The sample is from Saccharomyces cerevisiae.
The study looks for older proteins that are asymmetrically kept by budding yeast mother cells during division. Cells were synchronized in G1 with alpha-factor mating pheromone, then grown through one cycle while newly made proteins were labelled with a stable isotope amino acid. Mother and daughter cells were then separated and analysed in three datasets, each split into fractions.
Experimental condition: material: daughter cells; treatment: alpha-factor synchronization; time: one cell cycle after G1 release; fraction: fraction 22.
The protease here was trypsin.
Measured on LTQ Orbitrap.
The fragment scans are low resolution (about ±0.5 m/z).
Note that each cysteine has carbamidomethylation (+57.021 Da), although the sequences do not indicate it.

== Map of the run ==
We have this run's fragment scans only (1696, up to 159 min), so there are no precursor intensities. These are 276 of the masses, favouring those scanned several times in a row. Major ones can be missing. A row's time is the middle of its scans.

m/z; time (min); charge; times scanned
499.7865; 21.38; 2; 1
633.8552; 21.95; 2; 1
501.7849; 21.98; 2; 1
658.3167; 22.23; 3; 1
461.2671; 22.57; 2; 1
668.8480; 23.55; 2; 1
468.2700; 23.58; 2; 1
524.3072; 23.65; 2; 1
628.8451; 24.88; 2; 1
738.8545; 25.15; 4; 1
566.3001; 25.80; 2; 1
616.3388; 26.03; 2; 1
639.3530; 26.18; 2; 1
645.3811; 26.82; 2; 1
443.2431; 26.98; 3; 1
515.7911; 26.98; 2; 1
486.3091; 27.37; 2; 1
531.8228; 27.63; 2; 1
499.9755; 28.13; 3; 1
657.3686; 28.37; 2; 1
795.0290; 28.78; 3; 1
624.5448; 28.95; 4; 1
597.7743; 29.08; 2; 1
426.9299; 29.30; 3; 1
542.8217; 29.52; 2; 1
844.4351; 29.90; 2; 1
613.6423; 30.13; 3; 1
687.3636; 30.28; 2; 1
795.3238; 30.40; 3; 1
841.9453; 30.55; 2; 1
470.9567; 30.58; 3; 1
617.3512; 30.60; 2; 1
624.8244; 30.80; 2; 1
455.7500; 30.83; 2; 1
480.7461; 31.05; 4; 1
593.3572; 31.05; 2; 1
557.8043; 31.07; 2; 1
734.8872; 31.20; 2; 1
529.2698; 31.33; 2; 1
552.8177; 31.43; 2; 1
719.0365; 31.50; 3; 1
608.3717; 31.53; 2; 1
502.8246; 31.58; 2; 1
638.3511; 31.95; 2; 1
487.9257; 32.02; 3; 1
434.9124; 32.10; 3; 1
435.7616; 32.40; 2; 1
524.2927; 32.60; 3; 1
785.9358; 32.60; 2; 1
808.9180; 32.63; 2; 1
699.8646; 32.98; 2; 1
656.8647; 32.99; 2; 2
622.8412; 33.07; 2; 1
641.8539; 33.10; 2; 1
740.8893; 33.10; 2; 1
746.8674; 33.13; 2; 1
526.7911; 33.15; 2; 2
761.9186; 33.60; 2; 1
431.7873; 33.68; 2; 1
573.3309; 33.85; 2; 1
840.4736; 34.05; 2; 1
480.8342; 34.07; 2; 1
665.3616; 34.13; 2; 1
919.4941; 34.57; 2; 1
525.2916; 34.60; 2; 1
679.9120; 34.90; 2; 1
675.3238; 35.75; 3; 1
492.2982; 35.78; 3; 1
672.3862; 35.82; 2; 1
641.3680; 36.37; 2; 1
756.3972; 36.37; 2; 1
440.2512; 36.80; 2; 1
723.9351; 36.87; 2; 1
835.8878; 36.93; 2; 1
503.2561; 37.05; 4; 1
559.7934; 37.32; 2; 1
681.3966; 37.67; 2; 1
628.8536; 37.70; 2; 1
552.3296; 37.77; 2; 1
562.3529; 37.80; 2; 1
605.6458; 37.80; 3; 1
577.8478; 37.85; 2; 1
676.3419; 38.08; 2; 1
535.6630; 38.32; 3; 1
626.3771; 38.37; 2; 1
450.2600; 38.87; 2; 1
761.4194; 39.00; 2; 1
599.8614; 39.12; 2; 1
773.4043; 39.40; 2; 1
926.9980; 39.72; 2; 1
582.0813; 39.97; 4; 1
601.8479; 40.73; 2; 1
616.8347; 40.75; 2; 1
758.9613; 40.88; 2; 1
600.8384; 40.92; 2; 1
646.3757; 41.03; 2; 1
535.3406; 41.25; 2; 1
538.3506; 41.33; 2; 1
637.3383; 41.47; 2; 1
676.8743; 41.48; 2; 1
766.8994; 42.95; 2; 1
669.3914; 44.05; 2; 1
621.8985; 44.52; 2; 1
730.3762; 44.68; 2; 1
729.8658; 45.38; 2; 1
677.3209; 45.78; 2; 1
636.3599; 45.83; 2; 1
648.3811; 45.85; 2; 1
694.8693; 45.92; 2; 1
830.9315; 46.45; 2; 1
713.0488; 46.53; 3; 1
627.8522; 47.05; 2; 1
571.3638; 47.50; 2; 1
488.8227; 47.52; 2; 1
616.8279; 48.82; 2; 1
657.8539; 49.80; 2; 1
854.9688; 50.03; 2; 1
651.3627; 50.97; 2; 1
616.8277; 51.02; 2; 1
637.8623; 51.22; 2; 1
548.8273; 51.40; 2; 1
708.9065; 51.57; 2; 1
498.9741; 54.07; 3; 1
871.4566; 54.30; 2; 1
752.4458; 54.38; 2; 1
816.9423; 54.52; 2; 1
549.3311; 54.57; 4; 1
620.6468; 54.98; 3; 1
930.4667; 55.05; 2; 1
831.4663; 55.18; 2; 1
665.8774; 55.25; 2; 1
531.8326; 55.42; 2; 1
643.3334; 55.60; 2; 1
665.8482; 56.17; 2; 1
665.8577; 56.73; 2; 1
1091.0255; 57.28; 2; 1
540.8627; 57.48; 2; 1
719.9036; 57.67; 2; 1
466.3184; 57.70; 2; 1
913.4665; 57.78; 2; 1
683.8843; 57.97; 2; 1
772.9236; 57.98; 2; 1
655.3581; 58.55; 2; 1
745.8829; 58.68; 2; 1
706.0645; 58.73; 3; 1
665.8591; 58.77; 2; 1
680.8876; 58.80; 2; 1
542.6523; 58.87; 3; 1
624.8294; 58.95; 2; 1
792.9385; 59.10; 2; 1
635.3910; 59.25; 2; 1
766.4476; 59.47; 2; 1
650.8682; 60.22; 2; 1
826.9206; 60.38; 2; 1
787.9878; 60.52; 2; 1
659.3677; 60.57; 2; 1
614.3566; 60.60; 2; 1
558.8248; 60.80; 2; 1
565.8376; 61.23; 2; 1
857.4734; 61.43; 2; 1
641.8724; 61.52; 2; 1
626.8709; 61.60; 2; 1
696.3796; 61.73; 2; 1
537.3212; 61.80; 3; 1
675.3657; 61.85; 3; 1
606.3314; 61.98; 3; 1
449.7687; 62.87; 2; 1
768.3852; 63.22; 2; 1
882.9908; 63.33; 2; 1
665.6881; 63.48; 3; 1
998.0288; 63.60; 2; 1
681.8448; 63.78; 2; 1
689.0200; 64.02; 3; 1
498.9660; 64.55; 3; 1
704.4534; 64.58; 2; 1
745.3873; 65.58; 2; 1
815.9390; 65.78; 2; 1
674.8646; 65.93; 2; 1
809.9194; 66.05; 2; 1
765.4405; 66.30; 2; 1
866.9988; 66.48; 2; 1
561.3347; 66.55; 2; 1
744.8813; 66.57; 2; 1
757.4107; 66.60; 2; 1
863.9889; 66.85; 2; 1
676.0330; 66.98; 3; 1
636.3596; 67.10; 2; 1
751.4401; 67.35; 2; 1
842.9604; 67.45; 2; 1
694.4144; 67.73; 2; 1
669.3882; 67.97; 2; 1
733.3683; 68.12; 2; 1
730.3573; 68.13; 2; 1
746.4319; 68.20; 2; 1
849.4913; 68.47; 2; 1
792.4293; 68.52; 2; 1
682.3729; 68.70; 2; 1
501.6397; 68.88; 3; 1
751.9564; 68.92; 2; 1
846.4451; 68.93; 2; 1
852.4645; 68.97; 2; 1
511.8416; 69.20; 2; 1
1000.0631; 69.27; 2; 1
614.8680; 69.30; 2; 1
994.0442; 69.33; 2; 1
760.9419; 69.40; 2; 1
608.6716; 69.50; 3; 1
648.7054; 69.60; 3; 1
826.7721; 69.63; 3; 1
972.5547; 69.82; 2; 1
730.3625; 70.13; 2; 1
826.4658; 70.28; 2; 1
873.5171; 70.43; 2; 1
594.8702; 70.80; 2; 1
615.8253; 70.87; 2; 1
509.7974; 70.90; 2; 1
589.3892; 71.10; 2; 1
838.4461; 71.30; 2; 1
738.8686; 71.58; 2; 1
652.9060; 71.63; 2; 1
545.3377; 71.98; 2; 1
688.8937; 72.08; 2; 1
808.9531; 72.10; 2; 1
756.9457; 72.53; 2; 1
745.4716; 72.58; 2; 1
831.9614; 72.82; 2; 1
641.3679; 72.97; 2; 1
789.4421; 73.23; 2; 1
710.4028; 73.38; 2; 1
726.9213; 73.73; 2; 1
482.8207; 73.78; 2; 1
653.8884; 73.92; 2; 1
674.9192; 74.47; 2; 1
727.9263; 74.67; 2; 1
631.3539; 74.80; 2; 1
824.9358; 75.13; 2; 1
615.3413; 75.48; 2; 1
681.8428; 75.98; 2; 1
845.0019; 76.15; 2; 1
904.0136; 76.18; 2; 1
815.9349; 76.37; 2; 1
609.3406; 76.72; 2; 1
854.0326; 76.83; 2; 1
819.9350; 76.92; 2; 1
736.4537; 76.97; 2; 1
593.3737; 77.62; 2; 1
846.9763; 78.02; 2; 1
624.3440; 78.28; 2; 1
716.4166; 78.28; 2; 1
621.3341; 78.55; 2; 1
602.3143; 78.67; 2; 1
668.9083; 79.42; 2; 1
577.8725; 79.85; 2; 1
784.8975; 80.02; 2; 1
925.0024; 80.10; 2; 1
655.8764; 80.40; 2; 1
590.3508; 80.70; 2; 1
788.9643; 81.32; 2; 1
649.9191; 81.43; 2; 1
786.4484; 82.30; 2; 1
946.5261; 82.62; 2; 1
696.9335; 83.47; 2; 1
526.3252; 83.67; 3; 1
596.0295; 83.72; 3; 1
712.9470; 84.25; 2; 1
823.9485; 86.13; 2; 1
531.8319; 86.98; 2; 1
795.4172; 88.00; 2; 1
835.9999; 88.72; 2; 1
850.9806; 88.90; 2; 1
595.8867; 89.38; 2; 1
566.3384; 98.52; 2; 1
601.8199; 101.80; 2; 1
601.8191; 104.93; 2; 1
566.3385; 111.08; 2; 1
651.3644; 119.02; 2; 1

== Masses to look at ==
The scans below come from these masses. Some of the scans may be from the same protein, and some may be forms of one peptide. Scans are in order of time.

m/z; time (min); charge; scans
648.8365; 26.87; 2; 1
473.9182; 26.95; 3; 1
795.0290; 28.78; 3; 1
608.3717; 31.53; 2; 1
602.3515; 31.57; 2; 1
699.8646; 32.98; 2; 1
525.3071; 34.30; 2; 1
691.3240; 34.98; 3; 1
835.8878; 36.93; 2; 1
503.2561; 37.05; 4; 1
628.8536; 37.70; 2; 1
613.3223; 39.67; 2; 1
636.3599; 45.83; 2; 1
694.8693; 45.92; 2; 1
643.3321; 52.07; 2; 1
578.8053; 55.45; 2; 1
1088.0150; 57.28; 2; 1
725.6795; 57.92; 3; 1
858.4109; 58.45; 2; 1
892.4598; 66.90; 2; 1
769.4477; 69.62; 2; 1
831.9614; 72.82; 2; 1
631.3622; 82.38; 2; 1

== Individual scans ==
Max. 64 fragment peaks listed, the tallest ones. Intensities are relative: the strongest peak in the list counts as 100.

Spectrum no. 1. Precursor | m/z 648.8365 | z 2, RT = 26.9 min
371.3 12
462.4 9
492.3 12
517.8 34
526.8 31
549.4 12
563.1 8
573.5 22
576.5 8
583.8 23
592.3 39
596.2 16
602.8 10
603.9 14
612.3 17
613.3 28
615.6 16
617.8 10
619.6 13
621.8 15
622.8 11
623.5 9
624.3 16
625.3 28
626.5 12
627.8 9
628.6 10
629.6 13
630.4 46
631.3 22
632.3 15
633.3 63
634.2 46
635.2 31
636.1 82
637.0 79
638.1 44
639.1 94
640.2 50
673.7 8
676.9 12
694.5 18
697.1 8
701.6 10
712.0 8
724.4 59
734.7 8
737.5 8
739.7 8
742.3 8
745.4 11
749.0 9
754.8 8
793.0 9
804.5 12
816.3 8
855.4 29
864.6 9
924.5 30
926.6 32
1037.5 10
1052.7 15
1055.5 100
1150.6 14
Fragment assignments: 596.2 (y5); 724.4 (y7 +GA); 855.4 (y8 +M); 926.6 (y9 +A); 1055.5 (y10 +E); 592.3 (y11 2+ +K); 371.3 (b3 +LKE); 573.5 (b5 +AM); 630.4 (b6 +G); 701.6 (b7 +A); 864.6 (b8 +Y); 1150.6 (b11 +QSA); 1037.5 (y10-H2O); 612.3 (b6-H2O); 613.3 (b6-NH3); 631.3 (b6 isotope)
Best match: LKEAMGAYQSAK
Certainty: very strong, 99%

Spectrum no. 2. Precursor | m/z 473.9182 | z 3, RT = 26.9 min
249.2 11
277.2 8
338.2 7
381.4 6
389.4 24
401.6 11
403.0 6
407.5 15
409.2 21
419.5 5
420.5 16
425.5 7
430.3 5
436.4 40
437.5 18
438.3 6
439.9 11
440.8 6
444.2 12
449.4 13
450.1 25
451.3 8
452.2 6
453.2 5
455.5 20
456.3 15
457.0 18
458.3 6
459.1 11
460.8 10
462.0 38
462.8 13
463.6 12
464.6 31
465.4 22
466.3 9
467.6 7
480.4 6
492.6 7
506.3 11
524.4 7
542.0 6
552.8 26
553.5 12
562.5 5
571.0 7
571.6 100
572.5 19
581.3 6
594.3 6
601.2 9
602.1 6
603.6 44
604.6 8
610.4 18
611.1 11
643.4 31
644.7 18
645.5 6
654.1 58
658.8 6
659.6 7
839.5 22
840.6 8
Fragment assignments: 338.2 (y2 +YR); 409.2 (y3 +A); 480.4 (y4 +A); 643.4 (y5 +Y); 839.5 (y7 +PV); 420.5 (y7 2+); 552.8 (y9 2+ +HK); 610.4 (y10 2+ +D); 407.5 (y10 3+); 654.1 (y11 2+ +S); 436.4 (y11 3+); 581.3 (b5); 389.4 (b7 2+ +PV); 506.3 (b9 2+ +YA); 542.0 (b10 2+ +A); 462.0 (b8-H2O 2+); 840.6 (y7 isotope)
Best match: ISDHKPVYAAYR
Certainty: very strong, 99%

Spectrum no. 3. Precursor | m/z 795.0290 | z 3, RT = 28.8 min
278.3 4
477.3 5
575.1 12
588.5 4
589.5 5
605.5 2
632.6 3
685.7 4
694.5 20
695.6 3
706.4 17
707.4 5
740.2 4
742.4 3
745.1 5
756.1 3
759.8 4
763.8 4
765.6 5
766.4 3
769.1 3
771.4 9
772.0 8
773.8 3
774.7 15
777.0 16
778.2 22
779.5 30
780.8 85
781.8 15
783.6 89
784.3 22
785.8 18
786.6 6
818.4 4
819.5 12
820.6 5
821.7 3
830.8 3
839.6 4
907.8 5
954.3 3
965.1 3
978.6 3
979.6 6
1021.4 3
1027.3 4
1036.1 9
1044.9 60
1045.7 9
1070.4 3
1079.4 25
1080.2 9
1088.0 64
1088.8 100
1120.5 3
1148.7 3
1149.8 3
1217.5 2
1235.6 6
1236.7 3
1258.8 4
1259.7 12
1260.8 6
Fragment assignments: 477.3 (y5); 706.4 (y7 +TQ); 819.5 (y8 +I); 1148.7 (y11 +SNK); 575.1 (y11 2+); 632.6 (y12 2+ +D); 1044.9 (y19 2+); 1088.0 (y20 2+ +S); 771.4 (b7); 1021.4 (b9 +SY); 1120.5 (b10 +V); 1235.6 (b11 +D); 839.6 (b15 2+); 954.3 (b17 2+ +TQ); 278.3 (b3-H2O); 1217.5 (b11-H2O); 1079.4 (y20-H2O 2+ or y20-NH3 2+); 707.4 (y7 isotope); 820.6 (y8 isotope); 1149.8 (y11 isotope); 1236.7 (b11 isotope)
Best match: AHSCNNSSYVDSNKITQGSGTR
Certainty: very strong, 99%

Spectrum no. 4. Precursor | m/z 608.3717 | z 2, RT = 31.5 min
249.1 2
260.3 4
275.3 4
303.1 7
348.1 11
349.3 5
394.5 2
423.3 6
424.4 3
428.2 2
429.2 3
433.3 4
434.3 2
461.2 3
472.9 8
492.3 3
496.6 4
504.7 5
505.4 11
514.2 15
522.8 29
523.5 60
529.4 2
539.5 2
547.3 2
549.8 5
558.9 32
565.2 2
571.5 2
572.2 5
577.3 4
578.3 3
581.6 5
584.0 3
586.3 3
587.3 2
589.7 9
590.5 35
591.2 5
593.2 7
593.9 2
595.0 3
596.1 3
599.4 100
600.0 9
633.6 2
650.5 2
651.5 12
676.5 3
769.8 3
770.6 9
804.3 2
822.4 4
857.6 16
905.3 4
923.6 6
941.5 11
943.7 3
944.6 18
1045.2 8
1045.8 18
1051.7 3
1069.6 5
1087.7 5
Fragment assignments: 770.6 (y6); 857.6 (y7 +S); 944.6 (y8 +S); 472.9 (y8 2+); 1045.8 (y9 +T); 523.5 (y9 2+); 558.9 (y10 2+ +A); 428.2 (b5-H2O); 599.4 (precursor-H2O 2+)
Best match: VATSSLEQLK(+6)K(+6)
Certainty: strong, 95%

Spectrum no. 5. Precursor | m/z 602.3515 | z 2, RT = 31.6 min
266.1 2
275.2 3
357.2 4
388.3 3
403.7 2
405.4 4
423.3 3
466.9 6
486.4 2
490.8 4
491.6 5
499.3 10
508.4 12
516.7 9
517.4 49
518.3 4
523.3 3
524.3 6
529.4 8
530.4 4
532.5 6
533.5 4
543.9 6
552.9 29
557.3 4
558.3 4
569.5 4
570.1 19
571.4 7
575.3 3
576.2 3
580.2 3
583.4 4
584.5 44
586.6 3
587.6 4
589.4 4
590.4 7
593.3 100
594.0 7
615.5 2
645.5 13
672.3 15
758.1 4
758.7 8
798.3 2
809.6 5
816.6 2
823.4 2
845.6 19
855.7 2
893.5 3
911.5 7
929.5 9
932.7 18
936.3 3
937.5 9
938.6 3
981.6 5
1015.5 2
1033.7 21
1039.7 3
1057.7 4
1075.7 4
Against scan 4, the neutral mass is about 12.04 Da lighter. Moved by the same mass, divided by the ion's charge: scan 4's y7 to 845.6, y8 to 932.7, y8 2+ to 466.9, y9 to 1033.7, y9 2+ to 517.4.
Fragment assignments: 516.7 (y4); 645.5 (y5 +E); 845.6 (y7 +SL); 932.7 (y8 +S); 466.9 (y8 2+); 1033.7 (y9 +T); 517.4 (y9 2+); 552.9 (y10 2+ +A); 816.6 (b8); 929.5 (b9 +L); 1057.7 (b10 +K); 508.4 (y9-H2O 2+); 1039.7 (b10-H2O); 593.3 (precursor-H2O 2+)
Best match: VATSSLEQLKK
Certainty: very strong, 99%

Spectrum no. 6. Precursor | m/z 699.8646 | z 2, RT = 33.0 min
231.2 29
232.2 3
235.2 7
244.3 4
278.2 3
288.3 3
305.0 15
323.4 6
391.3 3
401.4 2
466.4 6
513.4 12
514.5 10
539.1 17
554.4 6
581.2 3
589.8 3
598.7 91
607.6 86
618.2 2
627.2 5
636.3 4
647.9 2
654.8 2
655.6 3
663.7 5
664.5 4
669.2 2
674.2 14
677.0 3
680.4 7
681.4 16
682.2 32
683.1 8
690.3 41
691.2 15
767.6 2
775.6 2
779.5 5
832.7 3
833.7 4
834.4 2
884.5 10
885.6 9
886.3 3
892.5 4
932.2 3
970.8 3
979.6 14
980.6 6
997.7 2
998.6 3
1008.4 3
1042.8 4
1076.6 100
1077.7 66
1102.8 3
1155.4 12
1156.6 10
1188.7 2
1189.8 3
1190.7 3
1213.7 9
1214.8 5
Fragment assignments: 244.3 (y2 +PK); 391.3 (y3 +F); 680.4 (y5 +CE); 779.5 (y6 +V); 892.5 (y7 +I); 979.6 (y8 +S); 1076.6 (y9 +P); 539.1 (y9 2+); 1213.7 (y10 +H); 607.6 (y10 2+); 323.4 (b3 +GKH); 1008.4 (b9); 1077.7 (y9 isotope); 1214.8 (y10 isotope)
Best match: GKHPSIVCEFPK
Certainty: very strong, 99%

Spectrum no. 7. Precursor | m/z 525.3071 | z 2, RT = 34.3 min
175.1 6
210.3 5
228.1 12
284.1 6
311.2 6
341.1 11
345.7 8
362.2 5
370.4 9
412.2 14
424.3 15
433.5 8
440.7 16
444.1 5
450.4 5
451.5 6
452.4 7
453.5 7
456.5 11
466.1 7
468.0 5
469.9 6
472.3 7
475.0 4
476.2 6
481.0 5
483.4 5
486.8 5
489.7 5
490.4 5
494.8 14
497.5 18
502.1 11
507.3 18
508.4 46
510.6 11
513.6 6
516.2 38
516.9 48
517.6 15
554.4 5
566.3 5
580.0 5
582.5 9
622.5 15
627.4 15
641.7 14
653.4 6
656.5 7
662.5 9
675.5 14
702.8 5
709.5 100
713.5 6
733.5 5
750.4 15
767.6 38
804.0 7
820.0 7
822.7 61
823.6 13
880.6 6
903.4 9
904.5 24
Fragment assignments: 508.4 (y4); 622.5 (y5 +N); 709.5 (y6 +S); 822.7 (y7 +I); 412.2 (y7 2+); 228.1 (b2 +IN); 341.1 (b3 +I); 656.5 (b6 +SNN); 490.4 (y4-H2O); 210.3 (b2-H2O); 880.6 (b8-NH3); 516.2 (precursor-H2O 2+); 823.6 (y7 isotope)
Best match: INISNNLQK(+6)
Certainty: strong, 95%

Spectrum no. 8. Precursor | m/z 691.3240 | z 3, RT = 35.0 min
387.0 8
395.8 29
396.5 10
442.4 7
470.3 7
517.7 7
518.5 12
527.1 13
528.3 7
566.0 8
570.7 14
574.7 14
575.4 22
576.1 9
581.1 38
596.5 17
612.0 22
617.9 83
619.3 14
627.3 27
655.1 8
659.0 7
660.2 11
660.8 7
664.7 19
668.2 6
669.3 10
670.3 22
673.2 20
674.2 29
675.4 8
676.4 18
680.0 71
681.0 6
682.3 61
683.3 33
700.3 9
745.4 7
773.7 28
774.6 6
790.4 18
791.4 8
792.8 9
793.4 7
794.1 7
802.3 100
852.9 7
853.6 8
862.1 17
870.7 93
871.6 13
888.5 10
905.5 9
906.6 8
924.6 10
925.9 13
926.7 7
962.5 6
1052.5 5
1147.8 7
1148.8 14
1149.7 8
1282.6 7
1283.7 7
Fragment assignments: 619.3 (y5); 676.4 (y6 +G); 790.4 (y7 +N); 395.8 (y7 2+); 905.5 (y8 +D); 1052.5 (y9 +F); 664.7 (y12 2+ +SST); 700.3 (y13 2+ +A); 773.7 (y14 2+ +F); 802.3 (y15 2+ +G); 870.7 (y16 2+ +H); 581.1 (y16 3+); 470.3 (b4); 674.2 (b6 +GF); 745.4 (b7 +A); 1282.6 (b12); 517.7 (y9-H2O 2+); 612.0 (y11-H2O 2+); 575.4 (b11-H2O 2+); 527.1 (b5 or y9 2+); 791.4 (y7 isotope); 1283.7 (b12 isotope)
Best match: GFQHGFASSTFDNGTSQKR
Certainty: very strong, 99%

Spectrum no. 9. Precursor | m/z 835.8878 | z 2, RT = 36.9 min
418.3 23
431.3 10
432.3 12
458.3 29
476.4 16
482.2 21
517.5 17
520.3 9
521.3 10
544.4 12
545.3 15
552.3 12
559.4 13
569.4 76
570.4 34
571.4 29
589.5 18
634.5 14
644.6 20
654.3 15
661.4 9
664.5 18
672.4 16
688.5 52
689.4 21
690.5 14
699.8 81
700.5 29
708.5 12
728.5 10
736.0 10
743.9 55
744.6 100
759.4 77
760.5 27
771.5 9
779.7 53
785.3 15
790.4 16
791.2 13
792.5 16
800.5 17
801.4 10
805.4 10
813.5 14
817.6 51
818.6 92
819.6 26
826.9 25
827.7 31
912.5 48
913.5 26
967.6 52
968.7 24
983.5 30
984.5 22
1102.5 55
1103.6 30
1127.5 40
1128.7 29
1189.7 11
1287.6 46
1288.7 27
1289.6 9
Fragment assignments: 688.5 (y5); 759.4 (y6 +A); 967.6 (y8 +HA); 1127.5 (y9 +C); 1287.6 (y10 +C); 644.6 (y10 2+); 708.5 (y11 2+ +Q); 743.9 (y12 2+ +A); 779.7 (y13 2+ +A); 544.4 (b5); 912.5 (b8 +CHA); 983.5 (b9 +A); 826.9 (precursor-H2O 2+); 689.4 (y5 isotope); 760.5 (y6 isotope); 913.5 (b8 isotope); 968.7 (y8 isotope); 984.5 (b9 isotope); 1288.7 (y10 isotope)
Best match: IAAQCCHAALSCFR(+6)
Certainty: very strong, 99%

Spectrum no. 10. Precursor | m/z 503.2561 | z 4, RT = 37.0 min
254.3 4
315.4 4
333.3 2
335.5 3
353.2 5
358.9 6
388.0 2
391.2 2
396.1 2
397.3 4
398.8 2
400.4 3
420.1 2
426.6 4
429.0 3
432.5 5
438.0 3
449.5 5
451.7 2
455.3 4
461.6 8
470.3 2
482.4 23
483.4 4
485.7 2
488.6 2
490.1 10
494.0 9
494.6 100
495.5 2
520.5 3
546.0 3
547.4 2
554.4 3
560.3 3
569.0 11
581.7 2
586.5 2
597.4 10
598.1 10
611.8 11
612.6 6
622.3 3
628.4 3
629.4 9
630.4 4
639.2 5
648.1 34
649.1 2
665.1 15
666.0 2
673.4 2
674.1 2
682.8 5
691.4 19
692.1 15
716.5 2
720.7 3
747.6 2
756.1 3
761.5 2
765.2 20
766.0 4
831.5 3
Fragment assignments: 831.5 (y6); 569.0 (y9 2+ +PHA); 597.4 (y10 2+ +G); 648.1 (y11 2+ +T); 691.4 (y12 2+ +S); 765.2 (y13 2+ +F); 254.3 (b2 +RP); 353.2 (b3 +V); 482.4 (b4 +E); 629.4 (b5 +F); 483.4 (b4 isotope); 630.4 (b5 isotope)
Best match: RPVEFSTGPHAPYTHWK
Certainty: very strong, 99%

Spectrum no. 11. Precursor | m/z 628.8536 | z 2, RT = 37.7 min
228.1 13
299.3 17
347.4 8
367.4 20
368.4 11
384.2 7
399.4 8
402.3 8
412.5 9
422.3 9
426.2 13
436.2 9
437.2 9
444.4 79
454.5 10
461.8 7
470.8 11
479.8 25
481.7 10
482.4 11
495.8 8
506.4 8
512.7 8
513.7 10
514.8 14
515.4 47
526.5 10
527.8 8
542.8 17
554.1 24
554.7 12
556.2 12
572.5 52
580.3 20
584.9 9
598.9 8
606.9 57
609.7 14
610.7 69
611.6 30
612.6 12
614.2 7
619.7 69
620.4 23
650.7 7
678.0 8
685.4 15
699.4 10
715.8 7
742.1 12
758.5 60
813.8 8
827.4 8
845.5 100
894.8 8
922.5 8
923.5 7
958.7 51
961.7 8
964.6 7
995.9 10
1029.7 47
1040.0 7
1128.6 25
Fragment assignments: 347.4 (y3 +AEK); 444.4 (y4 +P); 572.5 (y5 +K); 758.5 (y6 +W); 845.5 (y7 +S); 958.7 (y8 +I); 479.8 (y8 2+); 1029.7 (y9 +A); 515.4 (y9 2+); 228.1 (b2 +IN); 299.3 (b3 +A); 685.4 (b6 +ISW); 827.4 (y7-H2O); 482.4 (b5-NH3); 964.6 (b9-NH3); 384.2 (a4); 619.7 (precursor-H2O 2+)
Best match: INAISWKPAEK
Certainty: very strong, 99%

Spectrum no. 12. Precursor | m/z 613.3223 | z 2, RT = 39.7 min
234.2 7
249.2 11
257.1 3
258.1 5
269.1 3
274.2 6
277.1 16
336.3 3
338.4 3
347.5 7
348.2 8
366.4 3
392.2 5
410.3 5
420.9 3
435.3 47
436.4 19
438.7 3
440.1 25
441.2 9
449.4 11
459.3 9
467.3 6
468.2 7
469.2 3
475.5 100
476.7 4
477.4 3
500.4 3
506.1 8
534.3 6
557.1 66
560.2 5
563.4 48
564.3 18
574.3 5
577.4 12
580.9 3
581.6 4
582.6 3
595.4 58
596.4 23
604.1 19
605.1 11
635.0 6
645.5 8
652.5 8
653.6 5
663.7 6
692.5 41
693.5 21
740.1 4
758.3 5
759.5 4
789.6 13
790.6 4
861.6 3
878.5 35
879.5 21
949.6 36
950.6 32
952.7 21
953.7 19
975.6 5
Fragment assignments: 435.3 (y3 +PYR); 563.4 (y4 +K); 692.5 (y5 +E); 878.5 (y6 +W); 440.1 (y6 2+); 949.6 (y7 +A); 475.5 (y7 2+); 557.1 (y8 2+ +Y); 277.1 (b2 +LY); 348.2 (b3 +A); 534.3 (b4 +W); 861.6 (y6-NH3); 249.2 (a2); 436.4 (y3 isotope); 564.3 (y4 isotope); 693.5 (y5 isotope); 879.5 (y6 isotope)
Best match: LYAWEKPYR
Certainty: very strong, 99%

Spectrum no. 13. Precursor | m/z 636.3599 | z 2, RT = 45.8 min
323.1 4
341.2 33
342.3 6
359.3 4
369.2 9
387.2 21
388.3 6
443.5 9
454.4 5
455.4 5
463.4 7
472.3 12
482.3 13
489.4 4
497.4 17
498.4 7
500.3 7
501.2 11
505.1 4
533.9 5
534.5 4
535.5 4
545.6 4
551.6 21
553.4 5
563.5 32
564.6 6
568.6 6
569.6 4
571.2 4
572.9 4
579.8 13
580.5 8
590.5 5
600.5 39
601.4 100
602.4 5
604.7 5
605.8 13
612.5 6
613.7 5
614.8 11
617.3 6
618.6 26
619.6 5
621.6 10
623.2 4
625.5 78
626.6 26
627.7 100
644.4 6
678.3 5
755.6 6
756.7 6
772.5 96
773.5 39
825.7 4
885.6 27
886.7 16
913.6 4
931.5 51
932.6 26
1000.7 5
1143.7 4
Fragment assignments: 341.2 (y3 +PPK); 497.4 (y4 +R); 568.6 (y5 +A); 625.5 (y6 +G); 772.5 (y7 +F); 885.6 (y8 +I); 443.5 (y8 2+); 501.2 (y9 2+ +D); 551.6 (y10 2+ +T); 579.8 (y11 2+ +G); 387.2 (b4); 500.3 (b5 +I); 931.5 (b9); 563.5 (b11 2+ +PP); 369.2 (b4-H2O); 482.3 (b5-H2O); 913.6 (b9-H2O); 359.3 (a4); 472.3 (a5); 627.7 (precursor-H2O 2+); 388.3 (b4 isotope); 498.4 (y4 isotope); 626.6 (y6 isotope); 773.5 (y7 isotope); 886.7 (y8 isotope); 932.6 (b9 isotope)
Best match: IGTDIFGARPPK
Certainty: very strong, 99%

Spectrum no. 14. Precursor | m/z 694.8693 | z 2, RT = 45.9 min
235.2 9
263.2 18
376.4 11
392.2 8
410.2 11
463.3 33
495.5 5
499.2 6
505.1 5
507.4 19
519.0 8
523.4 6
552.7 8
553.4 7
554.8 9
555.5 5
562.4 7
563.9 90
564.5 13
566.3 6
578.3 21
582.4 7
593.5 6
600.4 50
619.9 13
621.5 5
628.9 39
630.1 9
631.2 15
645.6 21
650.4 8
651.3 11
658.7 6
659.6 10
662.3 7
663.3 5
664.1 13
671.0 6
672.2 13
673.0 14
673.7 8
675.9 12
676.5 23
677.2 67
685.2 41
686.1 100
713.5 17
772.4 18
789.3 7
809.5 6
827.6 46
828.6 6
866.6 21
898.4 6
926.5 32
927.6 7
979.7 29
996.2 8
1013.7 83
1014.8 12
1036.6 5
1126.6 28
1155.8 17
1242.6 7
Fragment assignments: 463.3 (y4); 600.4 (y5 +H); 713.5 (y6 +I); 827.6 (y7 +N); 1126.6 (y9 +IW); 563.9 (y9 2+); 645.6 (y10 2+ +Y); 263.2 (b2 +VY); 562.4 (b4 +IW); 676.5 (b5 +N); 926.5 (b7 +IH); 1242.6 (b10 +STQ); 582.4 (y5-H2O); 809.5 (y7-H2O); 772.4 (b6-NH3); 235.2 (a2); 376.4 (y3 or b3); 507.4 (y8 2+ or b8 2+); 1013.7 (y8 or b8); 686.1 (precursor-H2O 2+); 828.6 (y7 isotope); 927.6 (b7 isotope)
Best match: VYIWNIHSTQK
Certainty: very strong, 99%

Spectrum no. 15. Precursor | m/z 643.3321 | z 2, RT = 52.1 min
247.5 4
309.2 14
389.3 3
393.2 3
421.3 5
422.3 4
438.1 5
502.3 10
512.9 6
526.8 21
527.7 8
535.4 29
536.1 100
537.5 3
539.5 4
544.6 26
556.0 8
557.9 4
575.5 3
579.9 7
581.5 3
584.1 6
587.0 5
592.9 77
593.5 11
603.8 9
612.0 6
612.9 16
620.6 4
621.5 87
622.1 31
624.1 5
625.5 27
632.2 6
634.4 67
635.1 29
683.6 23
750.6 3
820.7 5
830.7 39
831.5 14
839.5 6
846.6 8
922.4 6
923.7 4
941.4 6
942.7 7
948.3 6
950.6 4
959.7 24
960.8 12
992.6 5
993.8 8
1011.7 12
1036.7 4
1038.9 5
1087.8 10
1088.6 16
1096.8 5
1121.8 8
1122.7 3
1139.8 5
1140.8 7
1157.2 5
Fragment assignments: 683.6 (y5); 830.7 (y6 +F); 959.7 (y7 +E); 1087.8 (y8 +Q); 544.6 (y8 2+); 592.9 (y9 2+ +P); 750.6 (b6); 1011.7 (b8 +NF); 1139.8 (b9 +K); 942.7 (y7-NH3); 846.6 (b7-H2O); 993.8 (b8-H2O); 1121.8 (b9-H2O); 575.5 (a5); 634.4 (precursor-H2O 2+); 831.5 (y6 isotope); 960.8 (y7 isotope)
Best match: TPQEFFNFKK
Certainty: very strong, 99%

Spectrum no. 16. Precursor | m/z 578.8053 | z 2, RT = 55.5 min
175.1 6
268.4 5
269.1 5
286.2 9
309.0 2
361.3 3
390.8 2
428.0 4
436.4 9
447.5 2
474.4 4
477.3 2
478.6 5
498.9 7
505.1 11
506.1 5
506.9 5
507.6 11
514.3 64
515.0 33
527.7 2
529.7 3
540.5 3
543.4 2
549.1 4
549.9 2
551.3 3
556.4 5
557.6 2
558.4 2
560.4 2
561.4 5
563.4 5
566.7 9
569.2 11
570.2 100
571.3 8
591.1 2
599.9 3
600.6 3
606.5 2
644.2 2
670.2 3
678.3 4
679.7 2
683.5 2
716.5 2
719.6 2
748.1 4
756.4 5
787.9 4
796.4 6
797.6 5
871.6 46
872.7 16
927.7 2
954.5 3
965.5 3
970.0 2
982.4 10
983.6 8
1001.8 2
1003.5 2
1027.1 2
Fragment assignments: 175.1 (y1 +R); 361.3 (y2 +W); 474.4 (y3 +I); 871.6 (y6 +PWN); 436.4 (y6 2+); 514.3 (y7 2+ +R); 286.2 (b2 +ER); 569.2 (b4 +PW); 683.5 (b5 +N); 796.4 (b6 +I); 982.4 (b7 +W); 269.1 (b2-NH3); 551.3 (b4-H2O); 965.5 (b7-NH3); 570.2 (precursor-H2O 2+); 872.7 (y6 isotope)
Best match: ERPWNIWR
Certainty: very strong, 99%

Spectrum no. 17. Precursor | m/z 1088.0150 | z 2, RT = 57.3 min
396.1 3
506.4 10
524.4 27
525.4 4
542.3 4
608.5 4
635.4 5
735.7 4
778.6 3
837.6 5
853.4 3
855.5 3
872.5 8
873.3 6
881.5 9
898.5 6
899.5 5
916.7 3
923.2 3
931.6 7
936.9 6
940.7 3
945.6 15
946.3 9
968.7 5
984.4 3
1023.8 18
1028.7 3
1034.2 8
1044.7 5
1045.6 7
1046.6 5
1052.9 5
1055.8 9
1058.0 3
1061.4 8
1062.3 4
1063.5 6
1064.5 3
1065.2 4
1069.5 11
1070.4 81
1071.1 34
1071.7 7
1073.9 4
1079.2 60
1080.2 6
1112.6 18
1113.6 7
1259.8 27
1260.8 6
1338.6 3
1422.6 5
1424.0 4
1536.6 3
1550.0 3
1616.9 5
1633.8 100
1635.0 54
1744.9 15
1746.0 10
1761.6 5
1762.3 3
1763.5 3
Fragment assignments: 608.5 (y5); 837.6 (y7 +TQ); 968.7 (y8 +M); 1055.8 (y9 +S); 1112.6 (y10 +G); 1259.8 (y11 +F); 1633.8 (y14 +PNY); 881.5 (y15 2+ +Q); 945.6 (y16 2+ +K); 1023.8 (y18 2+ +GV); 542.3 (b5); 916.7 (b8 +PNY); 1063.5 (b9 +F); 1338.6 (b12 +GSM); 1616.9 (y14-NH3); 1744.9 (y15-NH3); 872.5 (y15-H2O 2+); 524.4 (b5-H2O); 898.5 (b8-H2O); 1045.6 (b9-H2O); 1550.0 (b14-H2O); 1079.2 (precursor-H2O 2+); 1064.5 (b9 isotope); 1113.6 (y10 isotope); 1260.8 (y11 isotope); 1635.0 (y14 isotope); 1746.0 (y15-NH3 isotope)
Best match: EGVKQPNYFGSMTQCSTLK
Certainty: very strong, 99%

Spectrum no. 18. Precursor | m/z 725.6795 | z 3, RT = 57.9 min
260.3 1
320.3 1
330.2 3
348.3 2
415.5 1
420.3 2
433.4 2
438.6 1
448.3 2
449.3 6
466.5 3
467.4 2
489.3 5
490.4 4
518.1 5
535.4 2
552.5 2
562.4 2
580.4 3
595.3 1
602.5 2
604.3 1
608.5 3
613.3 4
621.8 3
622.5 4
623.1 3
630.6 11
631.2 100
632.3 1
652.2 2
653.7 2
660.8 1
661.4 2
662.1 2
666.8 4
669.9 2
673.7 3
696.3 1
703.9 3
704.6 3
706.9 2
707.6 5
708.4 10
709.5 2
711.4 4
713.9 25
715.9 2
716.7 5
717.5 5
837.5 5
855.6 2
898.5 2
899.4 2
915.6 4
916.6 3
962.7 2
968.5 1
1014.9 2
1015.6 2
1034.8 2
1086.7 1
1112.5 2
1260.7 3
Same neutral mass as scan 17, at another charge. Shared peaks include that scan's y5, y7 and y10.
Fragment assignments: 448.3 (y4); 608.5 (y5 +C); 837.5 (y7 +TQ); 1112.5 (y10 +GSM); 630.6 (y11 2+ +F)
Best match: EGVKQPNYFGSMTQCSTLK
Certainty: very strong, 99%

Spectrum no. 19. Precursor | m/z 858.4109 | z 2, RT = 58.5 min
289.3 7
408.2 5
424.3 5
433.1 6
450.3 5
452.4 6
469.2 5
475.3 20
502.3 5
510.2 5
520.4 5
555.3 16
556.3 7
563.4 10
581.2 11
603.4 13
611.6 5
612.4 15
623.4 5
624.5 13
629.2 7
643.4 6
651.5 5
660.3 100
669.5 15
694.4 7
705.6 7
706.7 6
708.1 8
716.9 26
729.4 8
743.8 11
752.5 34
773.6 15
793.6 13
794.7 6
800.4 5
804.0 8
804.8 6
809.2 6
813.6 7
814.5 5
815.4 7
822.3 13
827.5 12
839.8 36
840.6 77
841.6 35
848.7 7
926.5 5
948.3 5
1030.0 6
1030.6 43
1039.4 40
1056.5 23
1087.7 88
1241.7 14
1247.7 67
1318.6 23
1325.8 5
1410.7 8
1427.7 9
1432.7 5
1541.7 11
Fragment assignments: 289.3 (y2 +NR); 475.3 (y3 +W); 603.4 (y4 +Q); 660.3 (y5 +G); 773.6 (y6 +I); 1030.6 (y8 +PC); 1087.7 (y9 +G); 1247.7 (y10 +C); 624.5 (y10 2+); 1318.6 (y11 +A); 1432.7 (y12 +N); 716.9 (y12 2+); 752.5 (y13 2+ +A); 809.2 (y14 2+ +L); 469.2 (b5); 629.2 (b6 +C); 1056.5 (b10); 1241.7 (b12 +GQ); 1427.7 (b13 +W); 1541.7 (b14 +N); 643.4 (y5-NH3); 452.4 (b5-NH3); 611.6 (b6-H2O); 612.4 (b6-NH3); 669.5 (b7-NH3); 926.5 (b9-NH3); 1410.7 (b13-NH3)
Best match: VLANACGPCIGQWNR
Certainty: very strong, 99%

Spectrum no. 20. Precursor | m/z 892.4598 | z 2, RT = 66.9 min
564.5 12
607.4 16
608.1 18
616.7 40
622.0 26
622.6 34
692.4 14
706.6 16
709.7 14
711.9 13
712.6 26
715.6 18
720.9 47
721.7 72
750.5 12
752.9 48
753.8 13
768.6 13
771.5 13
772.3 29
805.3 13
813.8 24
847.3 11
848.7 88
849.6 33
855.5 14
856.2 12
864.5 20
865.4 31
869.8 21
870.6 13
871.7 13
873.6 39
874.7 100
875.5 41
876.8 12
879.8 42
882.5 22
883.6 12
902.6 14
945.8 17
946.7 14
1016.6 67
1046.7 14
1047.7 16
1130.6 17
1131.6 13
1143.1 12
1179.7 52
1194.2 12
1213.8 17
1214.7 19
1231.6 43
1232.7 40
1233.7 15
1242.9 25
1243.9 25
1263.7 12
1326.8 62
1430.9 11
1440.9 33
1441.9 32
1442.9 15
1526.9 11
Fragment assignments: 564.5 (y4); 692.4 (y5 +Q); 902.6 (y7 +PI); 1016.6 (y8 +N); 1179.7 (y9 +Y); 1326.8 (y10 +F); 1526.9 (y12 +TV); 768.6 (b6); 882.5 (b7 +N); 750.5 (b6-H2O); 864.5 (b7-H2O)
Best match: KETVFYNPIQQFNR
Certainty: very strong, 99%

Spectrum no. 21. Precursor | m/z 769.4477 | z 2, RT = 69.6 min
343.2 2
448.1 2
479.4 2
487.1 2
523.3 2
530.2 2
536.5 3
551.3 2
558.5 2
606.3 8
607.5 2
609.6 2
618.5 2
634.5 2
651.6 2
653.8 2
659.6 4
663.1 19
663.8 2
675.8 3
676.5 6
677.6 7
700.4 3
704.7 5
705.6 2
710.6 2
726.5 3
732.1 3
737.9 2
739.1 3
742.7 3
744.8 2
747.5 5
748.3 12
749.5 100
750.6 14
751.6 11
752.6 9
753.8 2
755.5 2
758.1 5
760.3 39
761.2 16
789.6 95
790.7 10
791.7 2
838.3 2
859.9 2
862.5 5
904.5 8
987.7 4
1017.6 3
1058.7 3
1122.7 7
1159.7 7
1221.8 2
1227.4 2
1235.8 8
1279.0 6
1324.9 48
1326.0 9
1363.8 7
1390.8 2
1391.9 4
Fragment assignments: 676.5 (y5); 789.6 (y6 +L); 904.5 (y7 +D); 1017.6 (y8 +I); 1324.9 (y11 +PPI); 663.1 (y11 2+); 634.5 (b6); 749.5 (b7 +D); 862.5 (b8 +L); 1122.7 (b10 +PY); 1235.8 (b11 +I); 1363.8 (b12 +Q); 760.3 (precursor-H2O 2+); 750.6 (b7 isotope); 790.7 (y6 isotope); 1326.0 (y11 isotope)
Best match: GRPPIIDLPYIQR
Certainty: very strong, 99%

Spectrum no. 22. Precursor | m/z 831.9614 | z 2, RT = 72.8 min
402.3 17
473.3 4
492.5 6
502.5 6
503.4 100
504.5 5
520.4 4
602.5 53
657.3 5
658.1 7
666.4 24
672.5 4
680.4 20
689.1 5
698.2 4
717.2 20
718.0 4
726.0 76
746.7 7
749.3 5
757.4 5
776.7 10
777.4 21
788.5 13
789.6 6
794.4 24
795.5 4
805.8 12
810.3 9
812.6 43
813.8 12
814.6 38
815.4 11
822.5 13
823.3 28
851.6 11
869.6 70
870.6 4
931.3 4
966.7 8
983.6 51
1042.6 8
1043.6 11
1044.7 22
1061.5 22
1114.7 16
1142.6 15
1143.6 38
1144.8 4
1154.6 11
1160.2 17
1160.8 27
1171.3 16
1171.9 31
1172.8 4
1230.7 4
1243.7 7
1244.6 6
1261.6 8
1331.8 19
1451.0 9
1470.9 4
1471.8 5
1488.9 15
Fragment assignments: 402.3 (y3 +NIR); 602.5 (y5 +LS); 814.6 (y7 +LV); 1171.9 (y10 +DKN); 492.5 (b4); 1061.5 (b9); 1261.6 (b11 +LS); 1488.9 (b13 +NI); 1043.6 (b9-H2O); 1044.7 (b9-NH3); 1243.7 (b11-H2O); 1470.9 (b13-H2O); 1471.8 (b13-NH3); 823.3 (precursor-H2O 2+); 815.4 (y7 isotope); 1172.8 (y10 isotope)
Best match: KTDFDKNLVLSNIR
Certainty: moderate, 80%
Competing matches: anything else - very weak, 20%

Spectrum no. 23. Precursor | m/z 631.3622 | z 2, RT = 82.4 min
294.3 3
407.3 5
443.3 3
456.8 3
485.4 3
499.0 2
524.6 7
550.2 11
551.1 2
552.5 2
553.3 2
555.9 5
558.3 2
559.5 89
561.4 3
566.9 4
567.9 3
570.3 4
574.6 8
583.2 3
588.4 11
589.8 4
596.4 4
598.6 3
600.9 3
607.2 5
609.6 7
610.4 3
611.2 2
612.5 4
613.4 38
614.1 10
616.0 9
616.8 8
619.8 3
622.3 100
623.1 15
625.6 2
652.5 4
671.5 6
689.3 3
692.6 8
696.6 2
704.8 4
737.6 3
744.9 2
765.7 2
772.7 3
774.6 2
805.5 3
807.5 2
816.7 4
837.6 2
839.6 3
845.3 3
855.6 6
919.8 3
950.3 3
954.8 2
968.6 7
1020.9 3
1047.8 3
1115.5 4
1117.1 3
Fragment assignments: 294.3 (y2 +FK); 407.3 (y3 +I); 692.6 (y6 +TAL); 805.5 (y7 +L); 559.5 (y10 2+ +PTN); 570.3 (b6); 671.5 (b7 +T); 855.6 (b9 +AL); 968.6 (b10 +I); 574.6 (y5-NH3); 553.3 (b6-NH3); 837.6 (b9-H2O); 622.3 (precursor-H2O 2+)
Best match: GSPTNLTALIFK
Certainty: very strong, 99%

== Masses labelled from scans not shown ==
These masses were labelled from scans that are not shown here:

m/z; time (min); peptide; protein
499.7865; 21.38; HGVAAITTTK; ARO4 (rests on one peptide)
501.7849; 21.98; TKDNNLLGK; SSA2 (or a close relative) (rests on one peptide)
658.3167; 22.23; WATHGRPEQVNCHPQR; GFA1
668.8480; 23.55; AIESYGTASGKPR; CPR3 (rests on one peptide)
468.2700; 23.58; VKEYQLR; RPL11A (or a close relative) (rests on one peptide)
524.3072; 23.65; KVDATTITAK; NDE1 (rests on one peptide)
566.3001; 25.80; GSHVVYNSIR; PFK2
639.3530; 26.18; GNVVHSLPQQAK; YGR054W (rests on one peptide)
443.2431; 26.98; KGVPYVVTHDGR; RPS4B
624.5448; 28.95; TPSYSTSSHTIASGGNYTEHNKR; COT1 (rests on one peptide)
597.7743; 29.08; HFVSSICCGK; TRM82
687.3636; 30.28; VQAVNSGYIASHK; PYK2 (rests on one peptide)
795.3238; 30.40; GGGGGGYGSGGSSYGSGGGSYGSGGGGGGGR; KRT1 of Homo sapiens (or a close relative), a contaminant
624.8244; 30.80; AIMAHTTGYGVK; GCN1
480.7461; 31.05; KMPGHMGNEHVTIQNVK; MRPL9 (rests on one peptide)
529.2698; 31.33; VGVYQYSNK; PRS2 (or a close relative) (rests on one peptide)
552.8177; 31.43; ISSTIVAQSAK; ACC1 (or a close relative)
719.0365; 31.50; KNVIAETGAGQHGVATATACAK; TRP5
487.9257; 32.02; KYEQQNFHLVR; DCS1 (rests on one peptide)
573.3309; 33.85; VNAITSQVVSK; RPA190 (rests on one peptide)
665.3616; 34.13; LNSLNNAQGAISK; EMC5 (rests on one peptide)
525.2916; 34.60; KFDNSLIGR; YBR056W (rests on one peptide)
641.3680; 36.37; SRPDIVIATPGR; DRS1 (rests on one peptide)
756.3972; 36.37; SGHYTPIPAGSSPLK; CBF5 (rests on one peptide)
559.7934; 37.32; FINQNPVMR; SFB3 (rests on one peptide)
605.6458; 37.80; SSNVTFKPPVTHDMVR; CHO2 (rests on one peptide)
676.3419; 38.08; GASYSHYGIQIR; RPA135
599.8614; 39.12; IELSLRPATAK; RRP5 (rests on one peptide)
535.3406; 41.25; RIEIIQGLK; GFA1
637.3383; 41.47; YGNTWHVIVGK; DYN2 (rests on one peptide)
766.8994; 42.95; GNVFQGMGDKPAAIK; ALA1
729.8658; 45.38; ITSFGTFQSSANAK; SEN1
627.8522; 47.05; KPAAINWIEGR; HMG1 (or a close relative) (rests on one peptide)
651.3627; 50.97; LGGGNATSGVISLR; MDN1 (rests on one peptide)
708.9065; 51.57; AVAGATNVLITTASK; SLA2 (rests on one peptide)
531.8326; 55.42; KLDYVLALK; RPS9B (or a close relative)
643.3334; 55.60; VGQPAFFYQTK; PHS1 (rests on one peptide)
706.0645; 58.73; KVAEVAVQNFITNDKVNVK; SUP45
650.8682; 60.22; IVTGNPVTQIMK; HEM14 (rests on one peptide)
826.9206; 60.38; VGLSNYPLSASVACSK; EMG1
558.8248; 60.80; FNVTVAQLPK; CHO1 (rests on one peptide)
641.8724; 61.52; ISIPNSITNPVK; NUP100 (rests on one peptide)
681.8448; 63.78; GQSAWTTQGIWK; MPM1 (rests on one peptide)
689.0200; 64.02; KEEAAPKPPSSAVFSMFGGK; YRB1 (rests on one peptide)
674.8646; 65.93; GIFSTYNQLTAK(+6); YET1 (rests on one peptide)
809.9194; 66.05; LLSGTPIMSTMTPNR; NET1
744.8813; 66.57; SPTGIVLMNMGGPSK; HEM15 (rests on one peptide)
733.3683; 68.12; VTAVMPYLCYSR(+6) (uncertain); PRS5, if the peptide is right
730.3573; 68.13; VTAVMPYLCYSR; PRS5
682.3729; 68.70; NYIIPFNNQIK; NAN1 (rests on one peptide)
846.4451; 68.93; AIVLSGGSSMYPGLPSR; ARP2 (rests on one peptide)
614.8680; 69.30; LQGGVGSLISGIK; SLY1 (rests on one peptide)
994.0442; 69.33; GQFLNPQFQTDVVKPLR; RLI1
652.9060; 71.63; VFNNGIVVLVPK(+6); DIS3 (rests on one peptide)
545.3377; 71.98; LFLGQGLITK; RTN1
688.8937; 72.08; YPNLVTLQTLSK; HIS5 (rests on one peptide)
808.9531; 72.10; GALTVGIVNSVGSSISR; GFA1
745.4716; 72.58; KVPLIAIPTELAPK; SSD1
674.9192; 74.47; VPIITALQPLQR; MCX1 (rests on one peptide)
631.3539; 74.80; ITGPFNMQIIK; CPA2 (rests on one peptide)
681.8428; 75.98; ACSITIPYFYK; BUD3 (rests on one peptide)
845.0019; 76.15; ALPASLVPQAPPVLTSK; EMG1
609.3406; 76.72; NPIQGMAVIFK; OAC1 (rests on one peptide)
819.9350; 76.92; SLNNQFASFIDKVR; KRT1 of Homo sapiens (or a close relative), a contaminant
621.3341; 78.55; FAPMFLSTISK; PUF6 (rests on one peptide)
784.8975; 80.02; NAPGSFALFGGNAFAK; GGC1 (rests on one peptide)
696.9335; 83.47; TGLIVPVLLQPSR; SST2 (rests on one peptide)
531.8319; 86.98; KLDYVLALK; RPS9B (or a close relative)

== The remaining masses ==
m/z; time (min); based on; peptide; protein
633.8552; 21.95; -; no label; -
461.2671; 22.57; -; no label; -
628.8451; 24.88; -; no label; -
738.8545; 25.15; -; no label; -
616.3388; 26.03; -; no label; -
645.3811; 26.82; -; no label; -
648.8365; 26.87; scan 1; LKEAMGAYQSAK; IKI3
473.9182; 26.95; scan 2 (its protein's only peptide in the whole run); ISDHKPVYAAYR; INP52 (rests on one peptide)
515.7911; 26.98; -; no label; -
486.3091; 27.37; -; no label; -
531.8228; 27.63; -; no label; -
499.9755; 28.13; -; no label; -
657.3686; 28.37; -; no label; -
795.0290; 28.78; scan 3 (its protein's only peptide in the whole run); AHSCNNSSYVDSNKITQGSGTR; NCE102 (rests on one peptide)
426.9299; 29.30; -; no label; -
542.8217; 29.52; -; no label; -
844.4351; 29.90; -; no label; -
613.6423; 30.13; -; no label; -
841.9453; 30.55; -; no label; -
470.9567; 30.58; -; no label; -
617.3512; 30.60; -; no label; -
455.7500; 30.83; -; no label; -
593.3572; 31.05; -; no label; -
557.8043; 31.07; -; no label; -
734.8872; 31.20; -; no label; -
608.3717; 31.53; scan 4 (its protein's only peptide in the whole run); VATSSLEQLK(+6)K(+6); NQM1 (rests on one peptide)
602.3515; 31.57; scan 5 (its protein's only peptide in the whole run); VATSSLEQLKK; NQM1 (rests on one peptide)
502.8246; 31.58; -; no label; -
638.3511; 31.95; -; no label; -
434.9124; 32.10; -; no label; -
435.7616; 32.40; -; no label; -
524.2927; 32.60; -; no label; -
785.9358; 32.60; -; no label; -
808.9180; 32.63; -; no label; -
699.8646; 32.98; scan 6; GKHPSIVCEFPK; IKI3
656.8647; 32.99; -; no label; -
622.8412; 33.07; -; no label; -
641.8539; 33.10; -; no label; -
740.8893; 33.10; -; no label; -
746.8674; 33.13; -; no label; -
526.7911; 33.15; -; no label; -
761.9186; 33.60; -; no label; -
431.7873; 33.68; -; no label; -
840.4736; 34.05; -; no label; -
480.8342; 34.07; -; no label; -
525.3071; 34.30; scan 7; INISNNLQK(+6); RPN8
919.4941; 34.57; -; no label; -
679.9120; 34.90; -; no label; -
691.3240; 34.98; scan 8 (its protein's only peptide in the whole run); GFQHGFASSTFDNGTSQKR; UTP8 (rests on one peptide)
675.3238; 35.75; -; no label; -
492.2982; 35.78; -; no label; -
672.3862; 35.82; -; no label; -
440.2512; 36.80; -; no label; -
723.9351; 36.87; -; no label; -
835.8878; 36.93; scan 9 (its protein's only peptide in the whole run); IAAQCCHAALSCFR(+6); PTH2 (rests on one peptide)
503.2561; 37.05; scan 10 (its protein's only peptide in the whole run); RPVEFSTGPHAPYTHWK; HMT1 (rests on one peptide)
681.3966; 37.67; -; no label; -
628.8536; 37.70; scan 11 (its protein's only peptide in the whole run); INAISWKPAEK; AIP1 (rests on one peptide)
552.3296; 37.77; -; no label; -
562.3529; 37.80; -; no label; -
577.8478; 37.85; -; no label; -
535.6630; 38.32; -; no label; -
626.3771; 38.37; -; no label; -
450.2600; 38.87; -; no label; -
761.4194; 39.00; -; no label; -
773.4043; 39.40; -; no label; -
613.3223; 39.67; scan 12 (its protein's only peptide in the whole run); LYAWEKPYR; YCF1 (rests on one peptide)
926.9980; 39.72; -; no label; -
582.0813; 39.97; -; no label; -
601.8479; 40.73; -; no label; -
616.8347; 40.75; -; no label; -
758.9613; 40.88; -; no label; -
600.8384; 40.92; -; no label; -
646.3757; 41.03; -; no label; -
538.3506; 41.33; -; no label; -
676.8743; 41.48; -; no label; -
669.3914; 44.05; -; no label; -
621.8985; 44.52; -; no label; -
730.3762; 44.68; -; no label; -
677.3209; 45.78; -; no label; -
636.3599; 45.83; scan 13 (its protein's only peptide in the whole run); IGTDIFGARPPK; YBL036C (rests on one peptide)
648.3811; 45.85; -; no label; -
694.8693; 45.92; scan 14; VYIWNIHSTQK; NUP133
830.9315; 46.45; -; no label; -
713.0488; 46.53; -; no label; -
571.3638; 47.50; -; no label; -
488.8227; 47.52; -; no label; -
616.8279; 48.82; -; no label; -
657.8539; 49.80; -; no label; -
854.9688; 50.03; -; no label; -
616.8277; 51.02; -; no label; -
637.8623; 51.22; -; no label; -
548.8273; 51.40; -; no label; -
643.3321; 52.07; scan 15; TPQEFFNFKK; YIP3
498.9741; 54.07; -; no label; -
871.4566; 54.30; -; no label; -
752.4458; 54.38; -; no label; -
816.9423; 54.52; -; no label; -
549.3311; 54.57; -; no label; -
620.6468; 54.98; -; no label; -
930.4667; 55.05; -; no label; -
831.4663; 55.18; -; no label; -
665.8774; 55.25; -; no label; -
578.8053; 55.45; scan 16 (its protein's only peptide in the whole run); ERPWNIWR; SHB17 (rests on one peptide)
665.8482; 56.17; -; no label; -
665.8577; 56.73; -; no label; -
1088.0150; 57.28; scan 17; EGVKQPNYFGSMTQCSTLK; INO1
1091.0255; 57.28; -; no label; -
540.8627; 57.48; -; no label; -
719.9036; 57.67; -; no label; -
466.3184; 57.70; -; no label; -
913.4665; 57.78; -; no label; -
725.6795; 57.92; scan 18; EGVKQPNYFGSMTQCSTLK; INO1
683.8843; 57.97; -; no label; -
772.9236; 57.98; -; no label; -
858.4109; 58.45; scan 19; VLANACGPCIGQWNR; ACO2
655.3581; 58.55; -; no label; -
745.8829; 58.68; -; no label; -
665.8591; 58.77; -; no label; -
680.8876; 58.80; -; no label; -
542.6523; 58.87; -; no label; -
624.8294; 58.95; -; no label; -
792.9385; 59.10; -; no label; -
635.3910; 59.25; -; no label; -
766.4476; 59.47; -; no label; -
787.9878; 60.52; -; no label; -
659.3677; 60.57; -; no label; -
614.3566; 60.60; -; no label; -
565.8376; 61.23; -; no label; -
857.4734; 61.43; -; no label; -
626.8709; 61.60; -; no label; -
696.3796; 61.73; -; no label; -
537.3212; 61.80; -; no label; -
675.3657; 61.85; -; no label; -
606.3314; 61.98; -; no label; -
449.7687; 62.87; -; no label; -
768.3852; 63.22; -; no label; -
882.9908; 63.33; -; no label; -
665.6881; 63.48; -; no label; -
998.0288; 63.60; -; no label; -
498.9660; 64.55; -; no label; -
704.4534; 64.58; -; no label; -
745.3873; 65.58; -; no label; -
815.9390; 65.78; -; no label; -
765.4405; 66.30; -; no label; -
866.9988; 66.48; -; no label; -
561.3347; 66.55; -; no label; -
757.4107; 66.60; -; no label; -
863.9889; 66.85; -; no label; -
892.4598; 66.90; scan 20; KETVFYNPIQQFNR; TRM1
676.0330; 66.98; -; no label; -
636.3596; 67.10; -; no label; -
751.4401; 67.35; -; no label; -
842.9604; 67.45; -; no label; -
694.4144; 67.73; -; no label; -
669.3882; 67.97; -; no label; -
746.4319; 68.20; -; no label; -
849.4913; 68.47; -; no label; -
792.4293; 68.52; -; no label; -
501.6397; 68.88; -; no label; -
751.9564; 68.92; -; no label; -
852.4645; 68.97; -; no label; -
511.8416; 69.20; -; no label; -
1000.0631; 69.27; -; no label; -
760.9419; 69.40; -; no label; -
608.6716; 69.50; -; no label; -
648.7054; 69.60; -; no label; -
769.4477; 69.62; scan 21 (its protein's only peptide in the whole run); GRPPIIDLPYIQR; RSC2 (rests on one peptide)
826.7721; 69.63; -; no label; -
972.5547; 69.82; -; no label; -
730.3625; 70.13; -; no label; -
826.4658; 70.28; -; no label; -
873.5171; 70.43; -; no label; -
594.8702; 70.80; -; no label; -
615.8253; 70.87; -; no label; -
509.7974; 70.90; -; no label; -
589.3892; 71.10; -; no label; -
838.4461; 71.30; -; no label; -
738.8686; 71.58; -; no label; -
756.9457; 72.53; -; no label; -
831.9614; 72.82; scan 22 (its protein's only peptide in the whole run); KTDFDKNLVLSNIR (uncertain); SED4, if the peptide is right (rests on one peptide)
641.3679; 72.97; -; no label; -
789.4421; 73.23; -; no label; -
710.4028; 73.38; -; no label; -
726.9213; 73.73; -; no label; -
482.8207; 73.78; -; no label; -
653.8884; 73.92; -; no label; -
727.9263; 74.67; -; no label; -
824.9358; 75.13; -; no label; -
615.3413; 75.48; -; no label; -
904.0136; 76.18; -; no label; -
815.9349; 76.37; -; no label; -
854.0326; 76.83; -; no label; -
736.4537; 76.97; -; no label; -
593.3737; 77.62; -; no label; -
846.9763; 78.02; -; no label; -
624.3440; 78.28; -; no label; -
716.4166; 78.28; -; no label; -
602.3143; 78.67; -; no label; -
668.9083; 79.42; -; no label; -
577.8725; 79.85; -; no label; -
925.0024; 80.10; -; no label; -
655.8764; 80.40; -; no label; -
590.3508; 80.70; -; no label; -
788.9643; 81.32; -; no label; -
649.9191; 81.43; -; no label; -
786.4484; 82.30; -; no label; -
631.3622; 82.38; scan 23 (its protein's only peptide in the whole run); GSPTNLTALIFK; SGT1 (rests on one peptide)
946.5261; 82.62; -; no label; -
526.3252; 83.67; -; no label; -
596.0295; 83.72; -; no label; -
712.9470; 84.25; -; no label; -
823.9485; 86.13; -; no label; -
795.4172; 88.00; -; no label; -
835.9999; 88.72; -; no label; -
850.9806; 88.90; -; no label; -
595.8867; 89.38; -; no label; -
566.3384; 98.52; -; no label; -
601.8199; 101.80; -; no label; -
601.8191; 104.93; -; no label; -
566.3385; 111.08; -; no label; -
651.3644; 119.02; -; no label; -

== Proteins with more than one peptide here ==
- Scans 1 and 6: 2 peptides of Elongator complex protein 1 (IKI3, Q06706). These scans cover residues 509-520 and 1051-1062 of its 1349 residues.